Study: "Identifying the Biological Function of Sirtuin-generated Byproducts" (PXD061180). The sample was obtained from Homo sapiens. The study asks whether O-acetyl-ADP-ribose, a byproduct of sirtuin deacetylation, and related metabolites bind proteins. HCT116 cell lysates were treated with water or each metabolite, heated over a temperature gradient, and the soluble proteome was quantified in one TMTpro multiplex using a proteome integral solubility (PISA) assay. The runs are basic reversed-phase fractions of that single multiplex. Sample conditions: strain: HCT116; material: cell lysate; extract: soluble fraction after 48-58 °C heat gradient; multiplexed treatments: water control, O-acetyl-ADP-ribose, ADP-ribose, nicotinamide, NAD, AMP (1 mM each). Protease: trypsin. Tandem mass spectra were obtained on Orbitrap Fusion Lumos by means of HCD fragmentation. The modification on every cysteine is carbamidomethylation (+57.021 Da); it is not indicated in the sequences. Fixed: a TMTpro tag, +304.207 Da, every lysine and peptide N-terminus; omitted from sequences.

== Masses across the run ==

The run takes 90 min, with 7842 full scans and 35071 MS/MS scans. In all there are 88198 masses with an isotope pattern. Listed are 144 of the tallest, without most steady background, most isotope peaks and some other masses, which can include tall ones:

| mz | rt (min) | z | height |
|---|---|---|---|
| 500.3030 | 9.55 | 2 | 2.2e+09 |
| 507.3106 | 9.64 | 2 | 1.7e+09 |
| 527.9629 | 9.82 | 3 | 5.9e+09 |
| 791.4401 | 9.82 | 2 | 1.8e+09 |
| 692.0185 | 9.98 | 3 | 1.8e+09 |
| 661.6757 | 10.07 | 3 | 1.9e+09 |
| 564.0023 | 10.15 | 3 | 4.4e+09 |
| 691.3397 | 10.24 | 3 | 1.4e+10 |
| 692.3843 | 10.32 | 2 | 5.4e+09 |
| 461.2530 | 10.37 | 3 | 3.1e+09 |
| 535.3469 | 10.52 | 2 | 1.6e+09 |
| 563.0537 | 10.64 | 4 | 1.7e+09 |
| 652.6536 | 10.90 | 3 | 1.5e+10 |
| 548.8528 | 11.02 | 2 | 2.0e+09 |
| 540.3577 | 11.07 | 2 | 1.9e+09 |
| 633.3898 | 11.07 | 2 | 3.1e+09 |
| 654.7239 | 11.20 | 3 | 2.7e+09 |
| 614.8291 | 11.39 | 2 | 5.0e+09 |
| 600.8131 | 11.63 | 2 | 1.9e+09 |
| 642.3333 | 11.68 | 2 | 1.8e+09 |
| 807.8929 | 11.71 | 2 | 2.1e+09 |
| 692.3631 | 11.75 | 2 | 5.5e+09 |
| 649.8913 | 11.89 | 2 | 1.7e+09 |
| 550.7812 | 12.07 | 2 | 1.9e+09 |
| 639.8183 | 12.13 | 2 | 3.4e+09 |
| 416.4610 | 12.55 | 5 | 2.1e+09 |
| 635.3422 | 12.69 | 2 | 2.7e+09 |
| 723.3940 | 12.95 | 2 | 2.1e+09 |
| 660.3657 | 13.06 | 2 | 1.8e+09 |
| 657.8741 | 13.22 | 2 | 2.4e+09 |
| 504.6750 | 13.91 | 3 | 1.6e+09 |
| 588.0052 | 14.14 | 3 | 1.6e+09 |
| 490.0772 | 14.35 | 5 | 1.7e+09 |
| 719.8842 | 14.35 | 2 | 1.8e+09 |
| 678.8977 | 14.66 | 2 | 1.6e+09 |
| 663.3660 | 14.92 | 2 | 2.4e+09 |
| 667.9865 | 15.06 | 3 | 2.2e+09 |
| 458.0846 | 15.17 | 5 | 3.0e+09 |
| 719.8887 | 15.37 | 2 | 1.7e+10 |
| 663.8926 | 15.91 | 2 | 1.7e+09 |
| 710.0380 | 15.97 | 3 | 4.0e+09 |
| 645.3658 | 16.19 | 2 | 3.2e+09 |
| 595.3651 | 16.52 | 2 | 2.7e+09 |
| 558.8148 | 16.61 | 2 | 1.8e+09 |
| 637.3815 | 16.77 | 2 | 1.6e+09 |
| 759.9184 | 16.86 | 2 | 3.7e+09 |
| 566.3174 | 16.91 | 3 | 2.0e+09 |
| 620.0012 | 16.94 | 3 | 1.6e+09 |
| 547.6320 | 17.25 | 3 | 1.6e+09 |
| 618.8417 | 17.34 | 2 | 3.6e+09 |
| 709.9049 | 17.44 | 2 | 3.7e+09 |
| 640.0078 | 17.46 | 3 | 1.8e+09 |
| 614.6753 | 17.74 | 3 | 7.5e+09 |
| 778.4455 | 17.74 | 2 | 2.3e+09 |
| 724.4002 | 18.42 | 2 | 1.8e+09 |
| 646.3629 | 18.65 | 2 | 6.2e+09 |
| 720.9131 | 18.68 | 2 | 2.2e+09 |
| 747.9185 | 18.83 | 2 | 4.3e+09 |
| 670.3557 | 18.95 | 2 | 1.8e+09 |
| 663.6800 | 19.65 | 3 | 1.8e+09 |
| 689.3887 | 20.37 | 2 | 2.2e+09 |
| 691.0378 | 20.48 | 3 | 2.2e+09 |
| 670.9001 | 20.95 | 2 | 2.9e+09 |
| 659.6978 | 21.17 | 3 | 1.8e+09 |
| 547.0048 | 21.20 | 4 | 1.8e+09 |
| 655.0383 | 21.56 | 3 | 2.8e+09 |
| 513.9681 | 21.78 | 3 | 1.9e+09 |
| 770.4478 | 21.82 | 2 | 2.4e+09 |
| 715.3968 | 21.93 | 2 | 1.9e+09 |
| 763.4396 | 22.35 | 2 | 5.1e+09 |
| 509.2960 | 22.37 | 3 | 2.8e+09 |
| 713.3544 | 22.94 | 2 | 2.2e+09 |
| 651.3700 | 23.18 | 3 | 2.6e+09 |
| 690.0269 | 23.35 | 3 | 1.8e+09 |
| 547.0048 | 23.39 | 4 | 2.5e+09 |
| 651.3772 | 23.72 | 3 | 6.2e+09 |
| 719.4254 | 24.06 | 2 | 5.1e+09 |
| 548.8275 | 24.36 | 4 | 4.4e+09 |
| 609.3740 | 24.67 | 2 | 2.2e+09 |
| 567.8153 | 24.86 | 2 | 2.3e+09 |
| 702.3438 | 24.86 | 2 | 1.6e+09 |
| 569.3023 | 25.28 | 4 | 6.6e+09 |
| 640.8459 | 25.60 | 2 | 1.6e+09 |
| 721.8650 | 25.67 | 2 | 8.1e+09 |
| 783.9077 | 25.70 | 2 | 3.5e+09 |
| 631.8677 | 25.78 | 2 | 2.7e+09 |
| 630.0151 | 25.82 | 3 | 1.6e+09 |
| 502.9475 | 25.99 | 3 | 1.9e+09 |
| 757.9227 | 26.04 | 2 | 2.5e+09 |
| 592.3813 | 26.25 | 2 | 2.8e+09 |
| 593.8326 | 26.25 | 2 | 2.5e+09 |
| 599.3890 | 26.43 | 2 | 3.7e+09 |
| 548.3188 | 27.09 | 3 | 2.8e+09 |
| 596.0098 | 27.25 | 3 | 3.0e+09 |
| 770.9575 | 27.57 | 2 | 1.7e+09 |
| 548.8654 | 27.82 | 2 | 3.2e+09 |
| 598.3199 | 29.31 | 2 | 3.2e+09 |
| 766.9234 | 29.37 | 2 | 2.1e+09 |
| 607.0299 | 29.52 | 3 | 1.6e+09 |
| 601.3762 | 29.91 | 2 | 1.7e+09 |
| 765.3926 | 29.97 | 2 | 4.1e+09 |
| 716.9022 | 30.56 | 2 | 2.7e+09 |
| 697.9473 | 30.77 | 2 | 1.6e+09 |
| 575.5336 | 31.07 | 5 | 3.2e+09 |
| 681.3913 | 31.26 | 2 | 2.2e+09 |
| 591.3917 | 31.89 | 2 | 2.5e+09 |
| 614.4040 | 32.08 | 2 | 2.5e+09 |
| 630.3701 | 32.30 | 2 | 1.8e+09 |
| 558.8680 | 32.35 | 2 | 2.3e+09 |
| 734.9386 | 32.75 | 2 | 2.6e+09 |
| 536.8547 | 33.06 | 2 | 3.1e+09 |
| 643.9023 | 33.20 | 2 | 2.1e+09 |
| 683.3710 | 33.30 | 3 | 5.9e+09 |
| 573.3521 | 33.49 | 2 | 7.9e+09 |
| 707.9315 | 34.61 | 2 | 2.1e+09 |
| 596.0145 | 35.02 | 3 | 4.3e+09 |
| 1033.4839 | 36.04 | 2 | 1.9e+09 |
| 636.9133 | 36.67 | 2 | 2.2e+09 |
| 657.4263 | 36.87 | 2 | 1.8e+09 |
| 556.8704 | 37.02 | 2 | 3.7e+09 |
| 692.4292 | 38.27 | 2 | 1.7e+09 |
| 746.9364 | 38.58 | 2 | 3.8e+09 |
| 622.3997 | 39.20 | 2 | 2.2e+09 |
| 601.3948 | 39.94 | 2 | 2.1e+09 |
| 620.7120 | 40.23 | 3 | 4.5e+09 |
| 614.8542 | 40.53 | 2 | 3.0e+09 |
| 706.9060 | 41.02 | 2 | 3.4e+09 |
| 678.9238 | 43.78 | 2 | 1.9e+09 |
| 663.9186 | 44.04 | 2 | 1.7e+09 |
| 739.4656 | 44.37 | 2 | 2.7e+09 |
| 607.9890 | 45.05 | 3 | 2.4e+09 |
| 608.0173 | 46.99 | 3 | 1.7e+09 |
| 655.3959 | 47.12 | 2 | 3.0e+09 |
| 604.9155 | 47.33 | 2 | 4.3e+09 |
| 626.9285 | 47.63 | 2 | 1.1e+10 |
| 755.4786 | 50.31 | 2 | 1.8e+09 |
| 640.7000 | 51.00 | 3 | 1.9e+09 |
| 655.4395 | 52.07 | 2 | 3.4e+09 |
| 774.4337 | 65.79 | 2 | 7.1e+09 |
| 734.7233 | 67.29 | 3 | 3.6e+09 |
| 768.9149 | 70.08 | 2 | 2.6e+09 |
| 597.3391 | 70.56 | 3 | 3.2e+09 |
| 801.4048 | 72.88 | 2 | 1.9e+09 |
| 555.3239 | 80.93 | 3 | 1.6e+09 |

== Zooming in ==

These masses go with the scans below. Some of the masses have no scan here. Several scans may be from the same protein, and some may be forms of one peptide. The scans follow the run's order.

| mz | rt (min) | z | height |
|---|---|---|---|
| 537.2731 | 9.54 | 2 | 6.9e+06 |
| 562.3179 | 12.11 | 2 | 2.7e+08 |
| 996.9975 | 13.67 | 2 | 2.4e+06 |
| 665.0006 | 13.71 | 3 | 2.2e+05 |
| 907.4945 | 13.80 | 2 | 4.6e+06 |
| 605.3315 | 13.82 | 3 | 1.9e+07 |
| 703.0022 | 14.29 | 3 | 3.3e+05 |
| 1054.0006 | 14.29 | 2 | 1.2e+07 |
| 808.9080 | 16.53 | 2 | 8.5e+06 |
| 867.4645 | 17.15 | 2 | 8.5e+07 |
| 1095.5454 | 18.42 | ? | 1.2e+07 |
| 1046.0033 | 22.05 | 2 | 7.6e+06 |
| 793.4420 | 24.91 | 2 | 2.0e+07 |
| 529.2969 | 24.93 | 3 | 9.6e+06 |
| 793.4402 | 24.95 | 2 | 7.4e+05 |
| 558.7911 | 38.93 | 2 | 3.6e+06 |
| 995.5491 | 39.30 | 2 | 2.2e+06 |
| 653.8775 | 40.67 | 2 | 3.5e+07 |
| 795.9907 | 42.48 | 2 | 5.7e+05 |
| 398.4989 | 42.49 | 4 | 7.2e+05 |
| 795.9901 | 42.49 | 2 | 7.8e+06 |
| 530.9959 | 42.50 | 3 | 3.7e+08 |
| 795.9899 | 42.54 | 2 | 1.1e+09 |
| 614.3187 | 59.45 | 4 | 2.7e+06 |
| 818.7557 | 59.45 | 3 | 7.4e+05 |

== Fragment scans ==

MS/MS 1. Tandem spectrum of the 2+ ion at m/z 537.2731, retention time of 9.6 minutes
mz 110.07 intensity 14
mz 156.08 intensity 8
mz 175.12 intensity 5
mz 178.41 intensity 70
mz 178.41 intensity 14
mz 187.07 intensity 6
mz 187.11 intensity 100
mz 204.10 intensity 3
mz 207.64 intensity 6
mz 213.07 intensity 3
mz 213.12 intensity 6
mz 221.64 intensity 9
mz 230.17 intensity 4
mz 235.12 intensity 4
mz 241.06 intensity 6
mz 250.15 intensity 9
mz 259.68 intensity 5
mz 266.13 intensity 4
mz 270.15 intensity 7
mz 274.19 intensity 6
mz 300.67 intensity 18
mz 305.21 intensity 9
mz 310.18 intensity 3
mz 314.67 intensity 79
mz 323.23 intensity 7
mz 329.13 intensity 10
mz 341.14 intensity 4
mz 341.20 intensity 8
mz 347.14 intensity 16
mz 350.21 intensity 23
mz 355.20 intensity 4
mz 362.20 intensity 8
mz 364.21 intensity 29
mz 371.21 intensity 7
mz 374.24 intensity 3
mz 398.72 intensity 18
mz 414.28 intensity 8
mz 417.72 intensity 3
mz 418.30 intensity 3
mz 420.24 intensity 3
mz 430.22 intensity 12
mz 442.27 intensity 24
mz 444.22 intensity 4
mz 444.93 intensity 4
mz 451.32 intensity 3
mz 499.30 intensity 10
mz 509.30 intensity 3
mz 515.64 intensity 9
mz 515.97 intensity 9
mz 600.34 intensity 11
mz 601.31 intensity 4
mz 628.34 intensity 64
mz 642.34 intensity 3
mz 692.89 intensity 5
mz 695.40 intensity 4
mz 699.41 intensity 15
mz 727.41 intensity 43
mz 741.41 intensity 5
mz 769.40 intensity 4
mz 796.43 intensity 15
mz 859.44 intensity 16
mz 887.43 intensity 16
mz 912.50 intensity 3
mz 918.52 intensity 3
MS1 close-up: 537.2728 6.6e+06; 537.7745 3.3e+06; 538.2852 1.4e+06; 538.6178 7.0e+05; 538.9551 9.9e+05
Peak labels:
m/z 110.07: imm(H)
m/z 187.07: internal GE
m/z 187.11: y2
m/z 305.21: cleaved tag
m/z 329.13: y3-H2O
m/z 347.14: y3
m/z 355.20: b4-H2O²⁺
m/z 364.21: b4²⁺
m/z 414.28: a1
m/z 442.27: b1
m/z 444.22: b5²⁺
m/z 499.30: b2
m/z 600.34: a3
m/z 628.34: b3
m/z 699.41: a4
m/z 727.41: b4
m/z 859.44: a5
m/z 887.43: b5
Candidates, best first: {"HGEVCPA": "95%"}
Protein: Peroxiredoxin-1 (PRDX1, Q06830) (or a close relative)

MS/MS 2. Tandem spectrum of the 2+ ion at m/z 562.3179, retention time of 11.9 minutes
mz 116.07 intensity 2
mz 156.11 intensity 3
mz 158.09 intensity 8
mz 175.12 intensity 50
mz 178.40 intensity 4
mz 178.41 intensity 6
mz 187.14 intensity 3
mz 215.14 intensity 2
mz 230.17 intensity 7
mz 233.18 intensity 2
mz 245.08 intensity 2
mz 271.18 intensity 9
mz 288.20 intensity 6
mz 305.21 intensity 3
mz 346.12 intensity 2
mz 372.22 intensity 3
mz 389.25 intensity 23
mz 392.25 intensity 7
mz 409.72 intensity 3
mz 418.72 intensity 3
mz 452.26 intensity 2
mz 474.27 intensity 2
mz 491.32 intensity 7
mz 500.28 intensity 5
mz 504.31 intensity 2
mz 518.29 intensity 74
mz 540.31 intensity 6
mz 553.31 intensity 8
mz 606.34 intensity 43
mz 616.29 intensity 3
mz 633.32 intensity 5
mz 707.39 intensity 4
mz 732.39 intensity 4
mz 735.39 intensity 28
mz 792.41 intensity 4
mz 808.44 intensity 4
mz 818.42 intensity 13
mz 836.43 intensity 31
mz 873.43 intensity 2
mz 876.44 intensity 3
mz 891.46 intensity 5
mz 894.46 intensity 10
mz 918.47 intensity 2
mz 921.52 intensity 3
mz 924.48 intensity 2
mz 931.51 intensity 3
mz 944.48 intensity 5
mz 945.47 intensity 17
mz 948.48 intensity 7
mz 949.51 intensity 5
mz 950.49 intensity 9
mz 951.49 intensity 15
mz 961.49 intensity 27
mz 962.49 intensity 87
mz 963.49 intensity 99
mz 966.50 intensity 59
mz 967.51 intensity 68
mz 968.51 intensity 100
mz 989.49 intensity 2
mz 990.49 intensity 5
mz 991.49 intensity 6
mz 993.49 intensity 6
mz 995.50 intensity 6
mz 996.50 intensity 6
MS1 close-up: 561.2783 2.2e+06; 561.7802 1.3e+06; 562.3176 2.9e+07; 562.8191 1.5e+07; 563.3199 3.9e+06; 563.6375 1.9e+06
Peak labels:
m/z 158.09: y1-NH3
m/z 175.12: y1
m/z 271.18: y2-NH3
m/z 288.20: y2
m/z 305.21: cleaved tag
m/z 346.12: internal DET
m/z 372.22: y3-NH3
m/z 389.25: y3
m/z 392.25: b1
m/z 491.32: b2
m/z 500.28: y4-H2O
m/z 518.29: y4
m/z 553.31: parent-H2O²⁺
m/z 606.34: b3
m/z 616.29: y5-NH3
m/z 633.32: y5
m/z 707.39: a4
m/z 732.39: y6
m/z 735.39: b4
m/z 808.44: a5
m/z 818.42: b5-H2O
m/z 836.43: b5
m/z 921.52: a6
m/z 931.51: b6-H2O
m/z 949.51: b6
Candidates, best first: {"SVDETLR": "99%"}
Protein: Peroxiredoxin-1 (PRDX1, Q06830) (or a close relative)

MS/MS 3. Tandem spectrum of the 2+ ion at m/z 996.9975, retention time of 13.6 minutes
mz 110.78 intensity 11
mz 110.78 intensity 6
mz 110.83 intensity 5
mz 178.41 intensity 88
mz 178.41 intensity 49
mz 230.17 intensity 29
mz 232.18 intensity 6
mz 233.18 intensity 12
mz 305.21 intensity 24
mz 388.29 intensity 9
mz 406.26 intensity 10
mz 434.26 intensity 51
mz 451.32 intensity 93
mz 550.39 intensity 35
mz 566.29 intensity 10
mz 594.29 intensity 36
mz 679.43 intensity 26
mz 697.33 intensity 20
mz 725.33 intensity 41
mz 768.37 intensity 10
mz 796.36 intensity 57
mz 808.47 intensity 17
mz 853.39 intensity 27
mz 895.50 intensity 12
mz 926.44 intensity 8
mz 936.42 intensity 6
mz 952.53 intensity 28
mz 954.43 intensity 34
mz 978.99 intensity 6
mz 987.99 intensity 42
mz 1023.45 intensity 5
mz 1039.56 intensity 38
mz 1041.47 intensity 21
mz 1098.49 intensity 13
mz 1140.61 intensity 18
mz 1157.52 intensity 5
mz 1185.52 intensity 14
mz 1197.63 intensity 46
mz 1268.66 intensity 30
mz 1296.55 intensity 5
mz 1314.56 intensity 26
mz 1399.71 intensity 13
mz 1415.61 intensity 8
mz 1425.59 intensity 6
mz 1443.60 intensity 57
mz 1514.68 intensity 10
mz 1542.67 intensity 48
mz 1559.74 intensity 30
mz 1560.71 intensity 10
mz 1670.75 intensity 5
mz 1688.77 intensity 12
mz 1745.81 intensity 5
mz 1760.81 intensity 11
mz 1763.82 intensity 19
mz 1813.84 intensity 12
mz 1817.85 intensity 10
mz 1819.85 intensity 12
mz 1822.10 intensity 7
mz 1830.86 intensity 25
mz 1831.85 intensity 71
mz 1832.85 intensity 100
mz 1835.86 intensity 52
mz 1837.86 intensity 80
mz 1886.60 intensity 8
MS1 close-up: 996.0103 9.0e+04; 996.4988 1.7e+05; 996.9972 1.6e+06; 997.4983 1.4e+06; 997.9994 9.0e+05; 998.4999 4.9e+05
Peak labels:
m/z 305.21: cleaved tag
m/z 406.26: a1
m/z 434.26: b1
m/z 451.32: y1
m/z 550.39: y2
m/z 566.29: a2
m/z 594.29: b2
m/z 679.43: y3
m/z 697.33: a3
m/z 725.33: b3
m/z 768.37: a4
m/z 796.36: b4
m/z 808.47: y4
m/z 853.39: b5
m/z 895.50: y5
m/z 926.44: a6
m/z 936.42: b6-H2O
m/z 952.53: y6
m/z 954.43: b6
m/z 987.99: parent-H2O²⁺
m/z 1023.45: b7-H2O
m/z 1039.56: y7
m/z 1041.47: b7
m/z 1098.49: b8
m/z 1140.61: y8
m/z 1157.52: a9
m/z 1185.52: b9
m/z 1197.63: y9
m/z 1268.66: y10
m/z 1296.55: b10-H2O
m/z 1314.56: b10
m/z 1399.71: y11
m/z 1415.61: a11
m/z 1425.59: b11-H2O
m/z 1443.60: b11
m/z 1514.68: a12
m/z 1542.67: b12
m/z 1559.74: y12
Candidates, best first: {"ECMAGTSGSEEVK": "99%"}
Protein: Kinectin (KTN1, Q86UP2)

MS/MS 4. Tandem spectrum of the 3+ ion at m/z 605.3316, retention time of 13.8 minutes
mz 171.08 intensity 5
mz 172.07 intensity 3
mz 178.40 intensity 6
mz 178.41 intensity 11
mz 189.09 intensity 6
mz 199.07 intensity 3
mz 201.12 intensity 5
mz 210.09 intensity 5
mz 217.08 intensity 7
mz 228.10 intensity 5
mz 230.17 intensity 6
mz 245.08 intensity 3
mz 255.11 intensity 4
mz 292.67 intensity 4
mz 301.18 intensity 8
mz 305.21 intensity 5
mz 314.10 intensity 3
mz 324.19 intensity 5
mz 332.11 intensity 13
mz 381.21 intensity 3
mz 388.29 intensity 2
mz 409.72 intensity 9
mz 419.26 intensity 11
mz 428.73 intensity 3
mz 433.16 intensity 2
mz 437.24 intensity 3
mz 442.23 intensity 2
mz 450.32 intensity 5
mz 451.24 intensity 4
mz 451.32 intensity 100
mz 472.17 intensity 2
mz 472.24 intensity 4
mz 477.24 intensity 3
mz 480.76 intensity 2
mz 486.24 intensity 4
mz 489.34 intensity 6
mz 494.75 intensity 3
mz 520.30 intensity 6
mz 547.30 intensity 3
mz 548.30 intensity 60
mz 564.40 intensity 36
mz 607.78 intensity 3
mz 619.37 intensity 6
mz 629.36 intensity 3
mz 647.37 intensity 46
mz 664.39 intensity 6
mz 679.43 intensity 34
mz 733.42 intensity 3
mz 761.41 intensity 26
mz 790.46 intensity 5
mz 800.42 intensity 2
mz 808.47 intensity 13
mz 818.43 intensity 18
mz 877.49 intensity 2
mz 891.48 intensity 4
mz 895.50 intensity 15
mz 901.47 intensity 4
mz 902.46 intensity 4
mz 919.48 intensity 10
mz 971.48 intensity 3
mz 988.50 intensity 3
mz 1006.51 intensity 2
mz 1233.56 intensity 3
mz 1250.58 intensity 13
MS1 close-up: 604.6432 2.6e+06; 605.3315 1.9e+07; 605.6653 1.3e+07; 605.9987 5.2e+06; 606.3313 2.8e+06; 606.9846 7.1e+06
Peak labels:
m/z 171.08: internal TS-H2O
m/z 172.07: internal NG
m/z 189.09: internal TS
m/z 199.07: internal SE-H2O
m/z 217.08: internal SE
m/z 245.08: internal ED
m/z 305.21: cleaved tag
m/z 314.10: internal SED-H2O
m/z 332.11: internal SED
m/z 419.26: b1
m/z 433.16: internal TSED
m/z 451.32: y1
m/z 520.30: a2
m/z 548.30: b2
m/z 564.40: y2
m/z 619.37: a3
m/z 629.36: b3-H2O
m/z 647.37: b3
m/z 679.43: y3
m/z 733.42: a4
m/z 761.41: b4
m/z 790.46: y4-H2O
m/z 800.42: b5-H2O
m/z 808.47: y4
m/z 818.43: b5
m/z 877.49: y5-H2O
m/z 891.48: a6
m/z 895.50: y5
m/z 901.47: b6-H2O
m/z 902.46: b6-NH3
m/z 919.48: b6
m/z 988.50: b7-H2O
m/z 1006.51: b7
m/z 1233.56: b9-NH3
m/z 1250.58: b9
Candidates, best first: {"NEVNGTSEDIK": "99%"}
Protein: Luc7-like protein 3 (LUC7L3, O95232)

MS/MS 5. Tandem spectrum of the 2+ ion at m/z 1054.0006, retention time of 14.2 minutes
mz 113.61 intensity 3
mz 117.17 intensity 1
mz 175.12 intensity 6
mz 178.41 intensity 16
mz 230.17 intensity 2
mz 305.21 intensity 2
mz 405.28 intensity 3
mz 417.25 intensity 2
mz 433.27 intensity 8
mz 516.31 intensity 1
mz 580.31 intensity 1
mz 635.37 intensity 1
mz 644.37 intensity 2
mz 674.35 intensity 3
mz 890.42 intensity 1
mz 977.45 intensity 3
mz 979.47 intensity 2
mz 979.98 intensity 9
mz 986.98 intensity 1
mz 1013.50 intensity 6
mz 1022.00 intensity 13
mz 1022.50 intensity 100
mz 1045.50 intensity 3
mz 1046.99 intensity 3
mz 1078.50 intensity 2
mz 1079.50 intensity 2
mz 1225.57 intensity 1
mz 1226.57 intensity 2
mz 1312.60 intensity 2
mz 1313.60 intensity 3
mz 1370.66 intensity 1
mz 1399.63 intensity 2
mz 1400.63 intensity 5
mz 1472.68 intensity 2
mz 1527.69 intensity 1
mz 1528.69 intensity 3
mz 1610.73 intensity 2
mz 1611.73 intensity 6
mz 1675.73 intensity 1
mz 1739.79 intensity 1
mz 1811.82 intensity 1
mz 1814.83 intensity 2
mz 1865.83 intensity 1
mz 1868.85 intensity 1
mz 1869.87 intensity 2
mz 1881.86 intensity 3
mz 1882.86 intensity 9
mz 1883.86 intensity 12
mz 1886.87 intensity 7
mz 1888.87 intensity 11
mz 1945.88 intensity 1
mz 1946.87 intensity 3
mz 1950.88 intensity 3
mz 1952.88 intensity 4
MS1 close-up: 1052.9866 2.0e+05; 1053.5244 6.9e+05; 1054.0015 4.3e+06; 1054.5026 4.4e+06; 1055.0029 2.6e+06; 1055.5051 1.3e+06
Peak labels:
m/z 175.12: y1
m/z 305.21: cleaved tag
m/z 405.28: a1
m/z 417.25: y3
m/z 433.27: b1
m/z 516.31: b2-CH4SO
m/z 580.31: b2
m/z 644.37: b3-CH4SO
m/z 674.35: y5
m/z 890.42: y7
m/z 977.45: y8
m/z 1022.00: parent-CH4SO²⁺
m/z 1078.50: y9
m/z 1079.50: y9 M+1
m/z 1225.57: y10
m/z 1226.57: y10 M+1
m/z 1312.60: y11
m/z 1313.60: y11 M+1
m/z 1399.63: y12
m/z 1527.69: y13
m/z 1610.73: y14-CH4SO
Candidates, best first: {"QM(+15.99)QSSFTSSEQELER": "90%"}
Protein: Kinectin (KTN1, Q86UP2)

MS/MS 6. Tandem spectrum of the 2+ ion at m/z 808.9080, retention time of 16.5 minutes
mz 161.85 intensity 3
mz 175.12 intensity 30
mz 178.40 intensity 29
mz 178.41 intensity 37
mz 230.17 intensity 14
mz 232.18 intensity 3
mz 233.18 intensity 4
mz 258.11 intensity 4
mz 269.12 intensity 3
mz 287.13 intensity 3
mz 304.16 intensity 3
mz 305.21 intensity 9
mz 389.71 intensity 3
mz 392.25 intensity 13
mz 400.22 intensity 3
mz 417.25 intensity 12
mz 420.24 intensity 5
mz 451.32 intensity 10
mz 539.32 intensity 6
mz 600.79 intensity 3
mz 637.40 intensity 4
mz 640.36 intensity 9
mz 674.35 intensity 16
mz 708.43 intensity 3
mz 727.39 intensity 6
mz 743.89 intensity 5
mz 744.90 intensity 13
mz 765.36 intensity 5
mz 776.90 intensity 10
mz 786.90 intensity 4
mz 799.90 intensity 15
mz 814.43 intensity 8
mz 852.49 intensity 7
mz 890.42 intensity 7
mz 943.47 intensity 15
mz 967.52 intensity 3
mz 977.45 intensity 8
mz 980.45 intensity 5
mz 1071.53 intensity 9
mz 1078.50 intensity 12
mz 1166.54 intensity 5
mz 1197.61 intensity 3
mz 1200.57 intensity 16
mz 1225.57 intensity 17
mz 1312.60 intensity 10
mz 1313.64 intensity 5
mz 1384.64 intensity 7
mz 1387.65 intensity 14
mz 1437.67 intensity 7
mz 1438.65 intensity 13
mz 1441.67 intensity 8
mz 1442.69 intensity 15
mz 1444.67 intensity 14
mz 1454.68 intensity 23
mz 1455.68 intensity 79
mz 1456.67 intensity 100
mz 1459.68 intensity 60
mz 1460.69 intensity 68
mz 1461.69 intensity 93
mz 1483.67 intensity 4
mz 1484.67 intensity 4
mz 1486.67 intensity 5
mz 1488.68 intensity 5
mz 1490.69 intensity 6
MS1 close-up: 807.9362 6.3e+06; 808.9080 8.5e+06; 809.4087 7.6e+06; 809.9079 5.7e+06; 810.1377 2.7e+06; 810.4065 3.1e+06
Against scan 5, the neutral mass is about 490.19 Da lighter. Recurring here: scan 5's y1, y3, y5, y7, y8, y9 and y10.
Peak labels:
m/z 175.12: y1
m/z 287.13: y2-NH3
m/z 304.16: y2
m/z 305.21: cleaved tag
m/z 392.25: b1
m/z 400.22: y3-NH3
m/z 417.25: y3
m/z 539.32: b2
m/z 640.36: b3
m/z 674.35: y5
m/z 727.39: b4
m/z 799.90: parent-H2O²⁺
m/z 814.43: b5
m/z 890.42: y7
m/z 943.47: b6
m/z 977.45: y8
m/z 1071.53: b7
m/z 1078.50: y9
m/z 1200.57: b8
m/z 1225.57: y10
m/z 1313.64: b9
m/z 1442.69: b10
Candidates, best first: {"SFTSSEQELER": "99%"}
Protein: Kinectin (KTN1, Q86UP2)

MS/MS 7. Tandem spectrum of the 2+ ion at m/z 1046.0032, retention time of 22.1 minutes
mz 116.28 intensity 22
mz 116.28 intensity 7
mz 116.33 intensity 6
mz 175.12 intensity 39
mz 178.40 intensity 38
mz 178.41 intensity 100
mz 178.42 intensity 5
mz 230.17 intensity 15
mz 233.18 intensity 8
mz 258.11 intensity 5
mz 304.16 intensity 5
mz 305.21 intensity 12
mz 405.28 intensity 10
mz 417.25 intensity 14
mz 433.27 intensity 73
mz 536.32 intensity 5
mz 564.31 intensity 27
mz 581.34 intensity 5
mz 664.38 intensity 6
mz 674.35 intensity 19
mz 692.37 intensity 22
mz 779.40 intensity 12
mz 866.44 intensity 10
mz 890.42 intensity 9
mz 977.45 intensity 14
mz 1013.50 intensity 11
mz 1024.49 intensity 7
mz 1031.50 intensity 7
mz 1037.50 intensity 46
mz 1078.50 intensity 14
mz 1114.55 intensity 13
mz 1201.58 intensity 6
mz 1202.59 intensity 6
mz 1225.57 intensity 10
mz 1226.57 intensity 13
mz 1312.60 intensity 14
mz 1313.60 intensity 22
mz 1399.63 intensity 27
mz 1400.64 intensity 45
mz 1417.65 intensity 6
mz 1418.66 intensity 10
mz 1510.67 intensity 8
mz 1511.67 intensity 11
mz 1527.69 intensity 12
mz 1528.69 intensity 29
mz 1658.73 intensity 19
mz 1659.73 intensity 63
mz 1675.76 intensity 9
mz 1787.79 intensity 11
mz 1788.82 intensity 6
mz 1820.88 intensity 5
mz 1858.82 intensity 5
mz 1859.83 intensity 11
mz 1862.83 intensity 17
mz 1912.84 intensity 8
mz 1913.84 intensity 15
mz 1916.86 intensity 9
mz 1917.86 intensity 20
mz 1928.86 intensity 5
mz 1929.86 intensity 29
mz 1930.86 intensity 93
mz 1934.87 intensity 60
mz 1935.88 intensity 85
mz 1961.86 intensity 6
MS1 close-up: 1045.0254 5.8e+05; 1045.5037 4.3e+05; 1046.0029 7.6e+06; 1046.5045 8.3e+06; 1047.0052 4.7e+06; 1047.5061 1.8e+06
Against scan 5, the neutral mass is about 15.99 Da lighter. Shared peaks include scan 5's y5, y7, y8, y9, y10, y11, y12 and y13. Shifted by that mass: that scan's b2 to 564.31.
Peak labels:
m/z 175.12: y1
m/z 258.11: internal EQ
m/z 304.16: y2
m/z 305.21: cleaved tag
m/z 405.28: a1
m/z 417.25: y3
m/z 433.27: b1
m/z 536.32: a2
m/z 564.31: b2
m/z 664.38: a3
m/z 674.35: y5
m/z 692.37: b3
m/z 779.40: b4
m/z 866.44: b5
m/z 890.42: y7
m/z 977.45: y8
m/z 1013.50: b6
m/z 1037.50: parent-NH3²⁺
m/z 1078.50: y9
m/z 1114.55: b7
m/z 1201.58: b8
m/z 1202.59: b8 M+1
m/z 1225.57: y10
m/z 1226.57: y10 M+1
m/z 1312.60: y11
m/z 1313.60: y11 M+1
m/z 1399.63: y12
m/z 1400.64: b10-NH3
m/z 1417.65: b10
m/z 1418.66: b10 M+1
m/z 1510.67: y13-NH3
m/z 1511.67: y13-NH3 M+1
m/z 1527.69: y13
m/z 1528.69: b11-NH3
m/z 1658.73: y14
Candidates, best first: {"QMQSSFTSSEQELER": "99%"}
Protein: Kinectin (KTN1, Q86UP2)

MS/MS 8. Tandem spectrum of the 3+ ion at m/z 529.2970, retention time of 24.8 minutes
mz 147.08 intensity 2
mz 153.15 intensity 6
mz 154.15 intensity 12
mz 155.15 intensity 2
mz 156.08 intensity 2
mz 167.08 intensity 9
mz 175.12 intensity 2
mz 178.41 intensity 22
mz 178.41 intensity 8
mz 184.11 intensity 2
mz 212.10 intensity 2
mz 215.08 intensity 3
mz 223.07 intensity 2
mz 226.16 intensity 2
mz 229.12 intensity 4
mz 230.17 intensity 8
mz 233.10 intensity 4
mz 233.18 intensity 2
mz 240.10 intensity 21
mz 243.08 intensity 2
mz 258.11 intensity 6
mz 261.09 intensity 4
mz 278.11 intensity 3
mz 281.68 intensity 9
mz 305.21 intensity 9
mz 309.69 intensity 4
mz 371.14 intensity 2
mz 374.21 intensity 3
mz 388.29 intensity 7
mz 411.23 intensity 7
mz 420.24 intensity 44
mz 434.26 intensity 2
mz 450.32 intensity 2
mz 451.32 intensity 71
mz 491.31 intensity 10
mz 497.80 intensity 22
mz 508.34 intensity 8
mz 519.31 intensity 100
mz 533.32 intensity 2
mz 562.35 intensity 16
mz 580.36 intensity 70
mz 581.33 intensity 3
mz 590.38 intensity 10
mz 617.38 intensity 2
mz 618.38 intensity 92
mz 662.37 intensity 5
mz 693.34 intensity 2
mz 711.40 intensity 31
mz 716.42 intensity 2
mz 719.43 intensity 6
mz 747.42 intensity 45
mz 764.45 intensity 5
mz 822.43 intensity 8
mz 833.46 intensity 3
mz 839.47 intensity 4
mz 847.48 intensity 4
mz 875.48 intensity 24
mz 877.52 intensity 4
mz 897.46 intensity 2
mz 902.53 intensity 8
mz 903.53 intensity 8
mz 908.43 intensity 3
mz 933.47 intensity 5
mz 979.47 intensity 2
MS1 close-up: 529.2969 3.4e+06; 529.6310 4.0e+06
Peak labels:
m/z 226.16: y1²⁺
m/z 229.12: internal VE
m/z 233.10: internal ME-CO
m/z 240.10: internal EQ-H2O
m/z 243.08: internal ME-H2O
m/z 258.11: internal EQ
m/z 261.09: internal ME
m/z 281.68: y2-H2O²⁺
m/z 305.21: cleaved tag
m/z 411.23: y4-H2O²⁺
m/z 420.24: b1
m/z 451.32: y1
m/z 491.31: a2
m/z 519.31: b2
m/z 562.35: y2-H2O
m/z 580.36: y2
m/z 590.38: a3
m/z 618.38: b3
m/z 711.40: y3
m/z 719.43: a4
m/z 747.42: b4
m/z 822.43: y4-NH3
m/z 839.47: y4
m/z 847.48: a5
m/z 875.48: b5
Candidates, best first: {"DVVEQMEK": "99%"}
Protein: Kinectin (KTN1, Q86UP2)

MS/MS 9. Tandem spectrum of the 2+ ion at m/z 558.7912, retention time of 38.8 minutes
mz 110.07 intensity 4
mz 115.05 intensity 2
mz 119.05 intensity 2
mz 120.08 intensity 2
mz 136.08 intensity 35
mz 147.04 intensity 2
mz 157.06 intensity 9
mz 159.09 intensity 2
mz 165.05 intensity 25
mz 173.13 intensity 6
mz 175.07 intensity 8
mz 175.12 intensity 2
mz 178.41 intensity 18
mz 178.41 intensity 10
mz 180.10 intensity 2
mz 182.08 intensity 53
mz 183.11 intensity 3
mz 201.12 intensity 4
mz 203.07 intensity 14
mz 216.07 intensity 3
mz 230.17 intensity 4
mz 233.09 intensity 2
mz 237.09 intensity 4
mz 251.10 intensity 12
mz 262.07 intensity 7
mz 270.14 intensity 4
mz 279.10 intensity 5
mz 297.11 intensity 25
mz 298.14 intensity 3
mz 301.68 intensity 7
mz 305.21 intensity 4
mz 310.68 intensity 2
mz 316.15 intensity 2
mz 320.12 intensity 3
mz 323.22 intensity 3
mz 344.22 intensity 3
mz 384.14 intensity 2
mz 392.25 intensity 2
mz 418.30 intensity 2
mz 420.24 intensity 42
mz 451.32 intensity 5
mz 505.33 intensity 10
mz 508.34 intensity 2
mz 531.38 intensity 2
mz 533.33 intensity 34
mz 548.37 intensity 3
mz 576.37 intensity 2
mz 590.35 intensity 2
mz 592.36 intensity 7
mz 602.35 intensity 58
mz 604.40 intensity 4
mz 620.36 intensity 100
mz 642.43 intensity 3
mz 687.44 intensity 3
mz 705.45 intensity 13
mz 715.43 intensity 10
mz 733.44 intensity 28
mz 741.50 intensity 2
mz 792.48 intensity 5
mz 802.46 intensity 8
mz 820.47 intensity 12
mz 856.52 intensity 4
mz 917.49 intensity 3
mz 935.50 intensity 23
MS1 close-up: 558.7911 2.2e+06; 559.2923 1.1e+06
Peak labels:
m/z 136.08: imm(Y)
m/z 173.13: internal IS-CO
m/z 175.07: internal SD-CO
m/z 182.08: y1
m/z 183.11: internal IS-H2O
m/z 201.12: internal IS
m/z 203.07: internal SD
m/z 279.10: y2-H2O
m/z 297.11: y2
m/z 298.14: internal LSD-H2O
m/z 305.21: cleaved tag
m/z 316.15: internal LSD
m/z 384.14: y3
m/z 392.25: a1
m/z 420.24: b1
m/z 505.33: a2
m/z 533.33: b2
m/z 592.36: a3
m/z 602.35: b3-H2O
m/z 620.36: b3
m/z 705.45: a4
m/z 715.43: b4-H2O
m/z 733.44: b4
m/z 792.48: a5
m/z 802.46: b5-H2O
m/z 820.47: b5
m/z 917.49: b6-H2O
m/z 935.50: b6
Candidates, best first: {"DISLSDY": "99%"}
Protein: Peroxiredoxin-1 (PRDX1, Q06830)

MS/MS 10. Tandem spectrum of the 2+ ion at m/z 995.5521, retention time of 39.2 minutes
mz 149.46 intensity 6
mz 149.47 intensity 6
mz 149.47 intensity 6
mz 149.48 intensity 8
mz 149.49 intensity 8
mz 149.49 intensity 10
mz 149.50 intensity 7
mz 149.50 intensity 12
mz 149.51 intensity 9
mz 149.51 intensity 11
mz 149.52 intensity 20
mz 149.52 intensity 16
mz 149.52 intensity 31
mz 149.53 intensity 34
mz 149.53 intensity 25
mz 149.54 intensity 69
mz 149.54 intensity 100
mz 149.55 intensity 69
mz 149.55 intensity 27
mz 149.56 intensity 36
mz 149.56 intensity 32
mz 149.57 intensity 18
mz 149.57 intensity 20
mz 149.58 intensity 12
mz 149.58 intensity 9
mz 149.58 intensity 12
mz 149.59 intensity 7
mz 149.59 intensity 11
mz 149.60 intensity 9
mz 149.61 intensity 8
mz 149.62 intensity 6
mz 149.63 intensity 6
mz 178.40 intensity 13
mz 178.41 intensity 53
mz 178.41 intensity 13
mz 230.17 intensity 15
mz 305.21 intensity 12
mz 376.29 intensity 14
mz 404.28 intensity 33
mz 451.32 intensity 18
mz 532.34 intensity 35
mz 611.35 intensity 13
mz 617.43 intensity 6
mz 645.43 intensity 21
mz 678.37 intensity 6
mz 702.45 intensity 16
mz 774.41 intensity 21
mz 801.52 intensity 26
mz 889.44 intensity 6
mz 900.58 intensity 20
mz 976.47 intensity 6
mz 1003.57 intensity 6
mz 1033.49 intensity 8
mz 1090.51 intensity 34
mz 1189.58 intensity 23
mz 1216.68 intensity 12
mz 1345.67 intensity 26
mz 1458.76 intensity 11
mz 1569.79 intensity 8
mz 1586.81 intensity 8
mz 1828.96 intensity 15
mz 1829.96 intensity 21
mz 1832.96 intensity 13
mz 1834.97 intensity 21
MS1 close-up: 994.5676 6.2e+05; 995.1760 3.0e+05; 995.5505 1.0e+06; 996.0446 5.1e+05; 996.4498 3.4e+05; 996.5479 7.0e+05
Peak labels:
m/z 305.21: cleaved tag
m/z 376.29: a1
m/z 404.28: b1
m/z 451.32: y1
m/z 532.34: b2
m/z 611.35: y2
m/z 617.43: a3
m/z 645.43: b3
m/z 702.45: b4
m/z 774.41: y3
m/z 801.52: b5
m/z 889.44: y4
m/z 900.58: b6
m/z 976.47: y5
m/z 1033.49: y6
m/z 1090.51: y7
m/z 1189.58: y8
m/z 1216.68: b10
m/z 1345.67: y10
m/z 1458.76: y11
m/z 1569.79: y12-NH3
m/z 1586.81: y12
Candidates, best first: {"VQIGVVGGSDYCK": "99%"}
Protein: Phosphomannomutase 1 (PMM1, Q92871)

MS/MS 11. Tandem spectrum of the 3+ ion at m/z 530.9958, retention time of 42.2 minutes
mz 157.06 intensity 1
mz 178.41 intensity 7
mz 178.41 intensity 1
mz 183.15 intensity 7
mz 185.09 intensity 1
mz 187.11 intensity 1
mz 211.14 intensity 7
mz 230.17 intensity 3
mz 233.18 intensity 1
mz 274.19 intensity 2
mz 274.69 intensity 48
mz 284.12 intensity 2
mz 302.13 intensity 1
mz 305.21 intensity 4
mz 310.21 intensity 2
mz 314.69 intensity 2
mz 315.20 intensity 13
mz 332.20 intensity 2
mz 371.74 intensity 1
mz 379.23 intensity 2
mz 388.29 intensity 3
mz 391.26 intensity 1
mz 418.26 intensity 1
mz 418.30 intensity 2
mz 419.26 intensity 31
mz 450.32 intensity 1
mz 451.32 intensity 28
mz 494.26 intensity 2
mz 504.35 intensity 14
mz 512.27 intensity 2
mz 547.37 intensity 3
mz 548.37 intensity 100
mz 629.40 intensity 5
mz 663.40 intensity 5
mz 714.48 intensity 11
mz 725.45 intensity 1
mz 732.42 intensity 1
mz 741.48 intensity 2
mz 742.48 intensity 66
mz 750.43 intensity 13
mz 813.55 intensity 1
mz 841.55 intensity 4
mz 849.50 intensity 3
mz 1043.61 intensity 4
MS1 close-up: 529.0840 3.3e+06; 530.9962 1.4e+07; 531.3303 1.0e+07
Peak labels:
m/z 183.15: internal IP-CO
m/z 187.11: internal VS
m/z 211.14: internal IP
m/z 274.69: y2²⁺
m/z 284.12: internal VSD-H2O
m/z 302.13: internal VSD
m/z 305.21: cleaved tag
m/z 310.21: internal PLV
m/z 332.20: y3²⁺
m/z 391.26: a1
m/z 419.26: b1
m/z 451.32: y1
m/z 504.35: a2
m/z 512.27: internal PLVSD
m/z 548.37: y2
m/z 629.40: b3
m/z 663.40: y3
m/z 714.48: a4
m/z 725.45: b4-NH3
m/z 732.42: y4-H2O
m/z 742.48: b4
m/z 750.43: y4
m/z 813.55: a5
m/z 841.55: b5
m/z 849.50: y5
m/z 1043.61: b7
Candidates, best first: {"NIPLVSDPK": "99%"}
Protein: Peroxiredoxin-1 (PRDX1, Q06830)

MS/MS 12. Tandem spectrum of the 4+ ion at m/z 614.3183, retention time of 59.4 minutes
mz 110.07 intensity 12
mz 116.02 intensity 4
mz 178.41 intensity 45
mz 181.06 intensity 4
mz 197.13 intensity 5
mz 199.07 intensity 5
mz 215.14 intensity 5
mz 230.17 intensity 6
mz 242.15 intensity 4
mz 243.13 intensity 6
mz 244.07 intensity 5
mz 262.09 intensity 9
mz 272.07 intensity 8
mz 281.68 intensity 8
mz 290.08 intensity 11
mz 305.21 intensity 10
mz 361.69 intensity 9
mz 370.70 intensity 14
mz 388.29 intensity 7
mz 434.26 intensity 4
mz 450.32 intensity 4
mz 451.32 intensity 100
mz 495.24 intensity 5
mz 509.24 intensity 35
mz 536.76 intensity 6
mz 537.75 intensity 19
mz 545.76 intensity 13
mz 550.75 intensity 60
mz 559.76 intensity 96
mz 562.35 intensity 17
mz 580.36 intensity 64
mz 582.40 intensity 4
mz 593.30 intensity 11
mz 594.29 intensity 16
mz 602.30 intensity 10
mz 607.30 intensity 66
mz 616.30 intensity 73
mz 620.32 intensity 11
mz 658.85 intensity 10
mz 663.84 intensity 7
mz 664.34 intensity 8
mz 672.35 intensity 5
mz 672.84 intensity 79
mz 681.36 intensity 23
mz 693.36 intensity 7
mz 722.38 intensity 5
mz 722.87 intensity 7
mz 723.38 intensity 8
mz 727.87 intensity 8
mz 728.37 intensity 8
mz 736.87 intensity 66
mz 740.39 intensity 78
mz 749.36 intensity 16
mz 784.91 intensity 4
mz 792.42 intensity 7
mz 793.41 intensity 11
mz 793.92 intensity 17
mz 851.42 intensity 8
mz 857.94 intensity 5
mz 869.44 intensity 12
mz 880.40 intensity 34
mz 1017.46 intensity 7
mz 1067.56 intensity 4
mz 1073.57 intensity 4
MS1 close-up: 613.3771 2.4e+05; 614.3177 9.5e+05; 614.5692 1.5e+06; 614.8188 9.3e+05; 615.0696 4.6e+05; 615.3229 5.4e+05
Peak labels:
m/z 110.07: imm(H)
m/z 197.13: internal TL-H2O
m/z 215.14: internal TL
m/z 242.15: internal LQ
m/z 243.13: internal LE
m/z 262.09: internal EC-CO
m/z 272.07: internal EC-H2O
m/z 281.68: y2-H2O²⁺
m/z 290.08: internal EC
m/z 305.21: cleaved tag
m/z 361.69: y3-H2O²⁺
m/z 370.70: y3²⁺
m/z 434.26: b1
m/z 451.32: y1
m/z 509.24: b6²⁺
m/z 550.75: b7-H2O²⁺
m/z 559.76: b7²⁺
m/z 562.35: y2-H2O
m/z 580.36: y2
m/z 607.30: b8-H2O²⁺
m/z 616.30: b8²⁺
m/z 620.32: b3
m/z 663.84: b9-H2O²⁺
m/z 664.34: b9-H2O²⁺ M+1
m/z 672.84: b9²⁺
m/z 722.38: y3-H2O
m/z 727.87: b10-H2O²⁺
m/z 728.37: b10-H2O²⁺ M+1
m/z 736.87: b10²⁺
m/z 740.39: y3
m/z 749.36: b4
m/z 784.91: b11-NH3²⁺
m/z 793.41: b11²⁺
m/z 793.92: b11²⁺ M+1
m/z 851.42: y4-H2O
m/z 857.94: b12²⁺
m/z 869.44: y4
m/z 880.40: b5
m/z 1017.46: b6
Candidates, best first: {"EADEMHTLLQLECEK": "99%"}
Protein: Kinectin (KTN1, Q86UP2)

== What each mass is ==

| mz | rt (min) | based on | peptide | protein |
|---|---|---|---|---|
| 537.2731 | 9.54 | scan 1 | HGEVCPA | PRDX1 (or a close relative) |
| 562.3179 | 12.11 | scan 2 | SVDETLR | PRDX1 (or a close relative) |
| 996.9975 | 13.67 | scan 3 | ECMAGTSGSEEVK | KTN1 |
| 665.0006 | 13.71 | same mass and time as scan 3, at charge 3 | ECMAGTSGSEEVK | KTN1 |
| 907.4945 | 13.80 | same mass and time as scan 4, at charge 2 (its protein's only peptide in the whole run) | NEVNGTSEDIK | LUC7L3 (rests on one peptide) |
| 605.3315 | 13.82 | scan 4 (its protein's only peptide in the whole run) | NEVNGTSEDIK | LUC7L3 (rests on one peptide) |
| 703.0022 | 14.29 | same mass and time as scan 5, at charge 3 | QM(+15.99)QSSFTSSEQELER | KTN1 |
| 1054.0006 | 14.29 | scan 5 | QM(+15.99)QSSFTSSEQELER | KTN1 |
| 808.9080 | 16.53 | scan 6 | SFTSSEQELER | KTN1 |
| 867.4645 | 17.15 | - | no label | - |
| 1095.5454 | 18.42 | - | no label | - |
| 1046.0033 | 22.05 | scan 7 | QMQSSFTSSEQELER | KTN1 |
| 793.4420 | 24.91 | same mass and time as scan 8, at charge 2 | DVVEQMEK | KTN1 |
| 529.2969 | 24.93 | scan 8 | DVVEQMEK | KTN1 |
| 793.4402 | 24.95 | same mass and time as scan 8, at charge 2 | DVVEQMEK | KTN1 |
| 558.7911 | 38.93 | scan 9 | DISLSDY | PRDX1 |
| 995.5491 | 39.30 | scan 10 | VQIGVVGGSDYCK | PMM1 |
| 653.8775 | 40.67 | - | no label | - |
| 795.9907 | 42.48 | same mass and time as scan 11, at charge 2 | NIPLVSDPK | PRDX1 |
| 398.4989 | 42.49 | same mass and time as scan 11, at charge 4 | NIPLVSDPK | PRDX1 |
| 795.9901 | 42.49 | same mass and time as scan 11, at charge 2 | NIPLVSDPK | PRDX1 |
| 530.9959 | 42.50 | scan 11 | NIPLVSDPK | PRDX1 |
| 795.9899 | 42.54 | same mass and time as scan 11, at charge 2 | NIPLVSDPK | PRDX1 |
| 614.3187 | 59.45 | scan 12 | EADEMHTLLQLECEK | KTN1 |
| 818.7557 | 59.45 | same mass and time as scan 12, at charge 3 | EADEMHTLLQLECEK | KTN1 |

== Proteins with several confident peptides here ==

- Scans 1, 2, 9 and 11: 4 peptides of Peroxiredoxin-1 (PRDX1, Q06830). These scans cover residues 28-34, 101-109, 152-158 and 169-175 of its 199 residues. 2 of the peptides could also come from a close relative.
- Scans 3, 5, 6, 7, 8 and 12: 5 peptides of Kinectin (KTN1, Q86UP2). These scans cover residues 728-735, 1104-1116, 1124-1138 and 1177-1191 of its 1357 residues.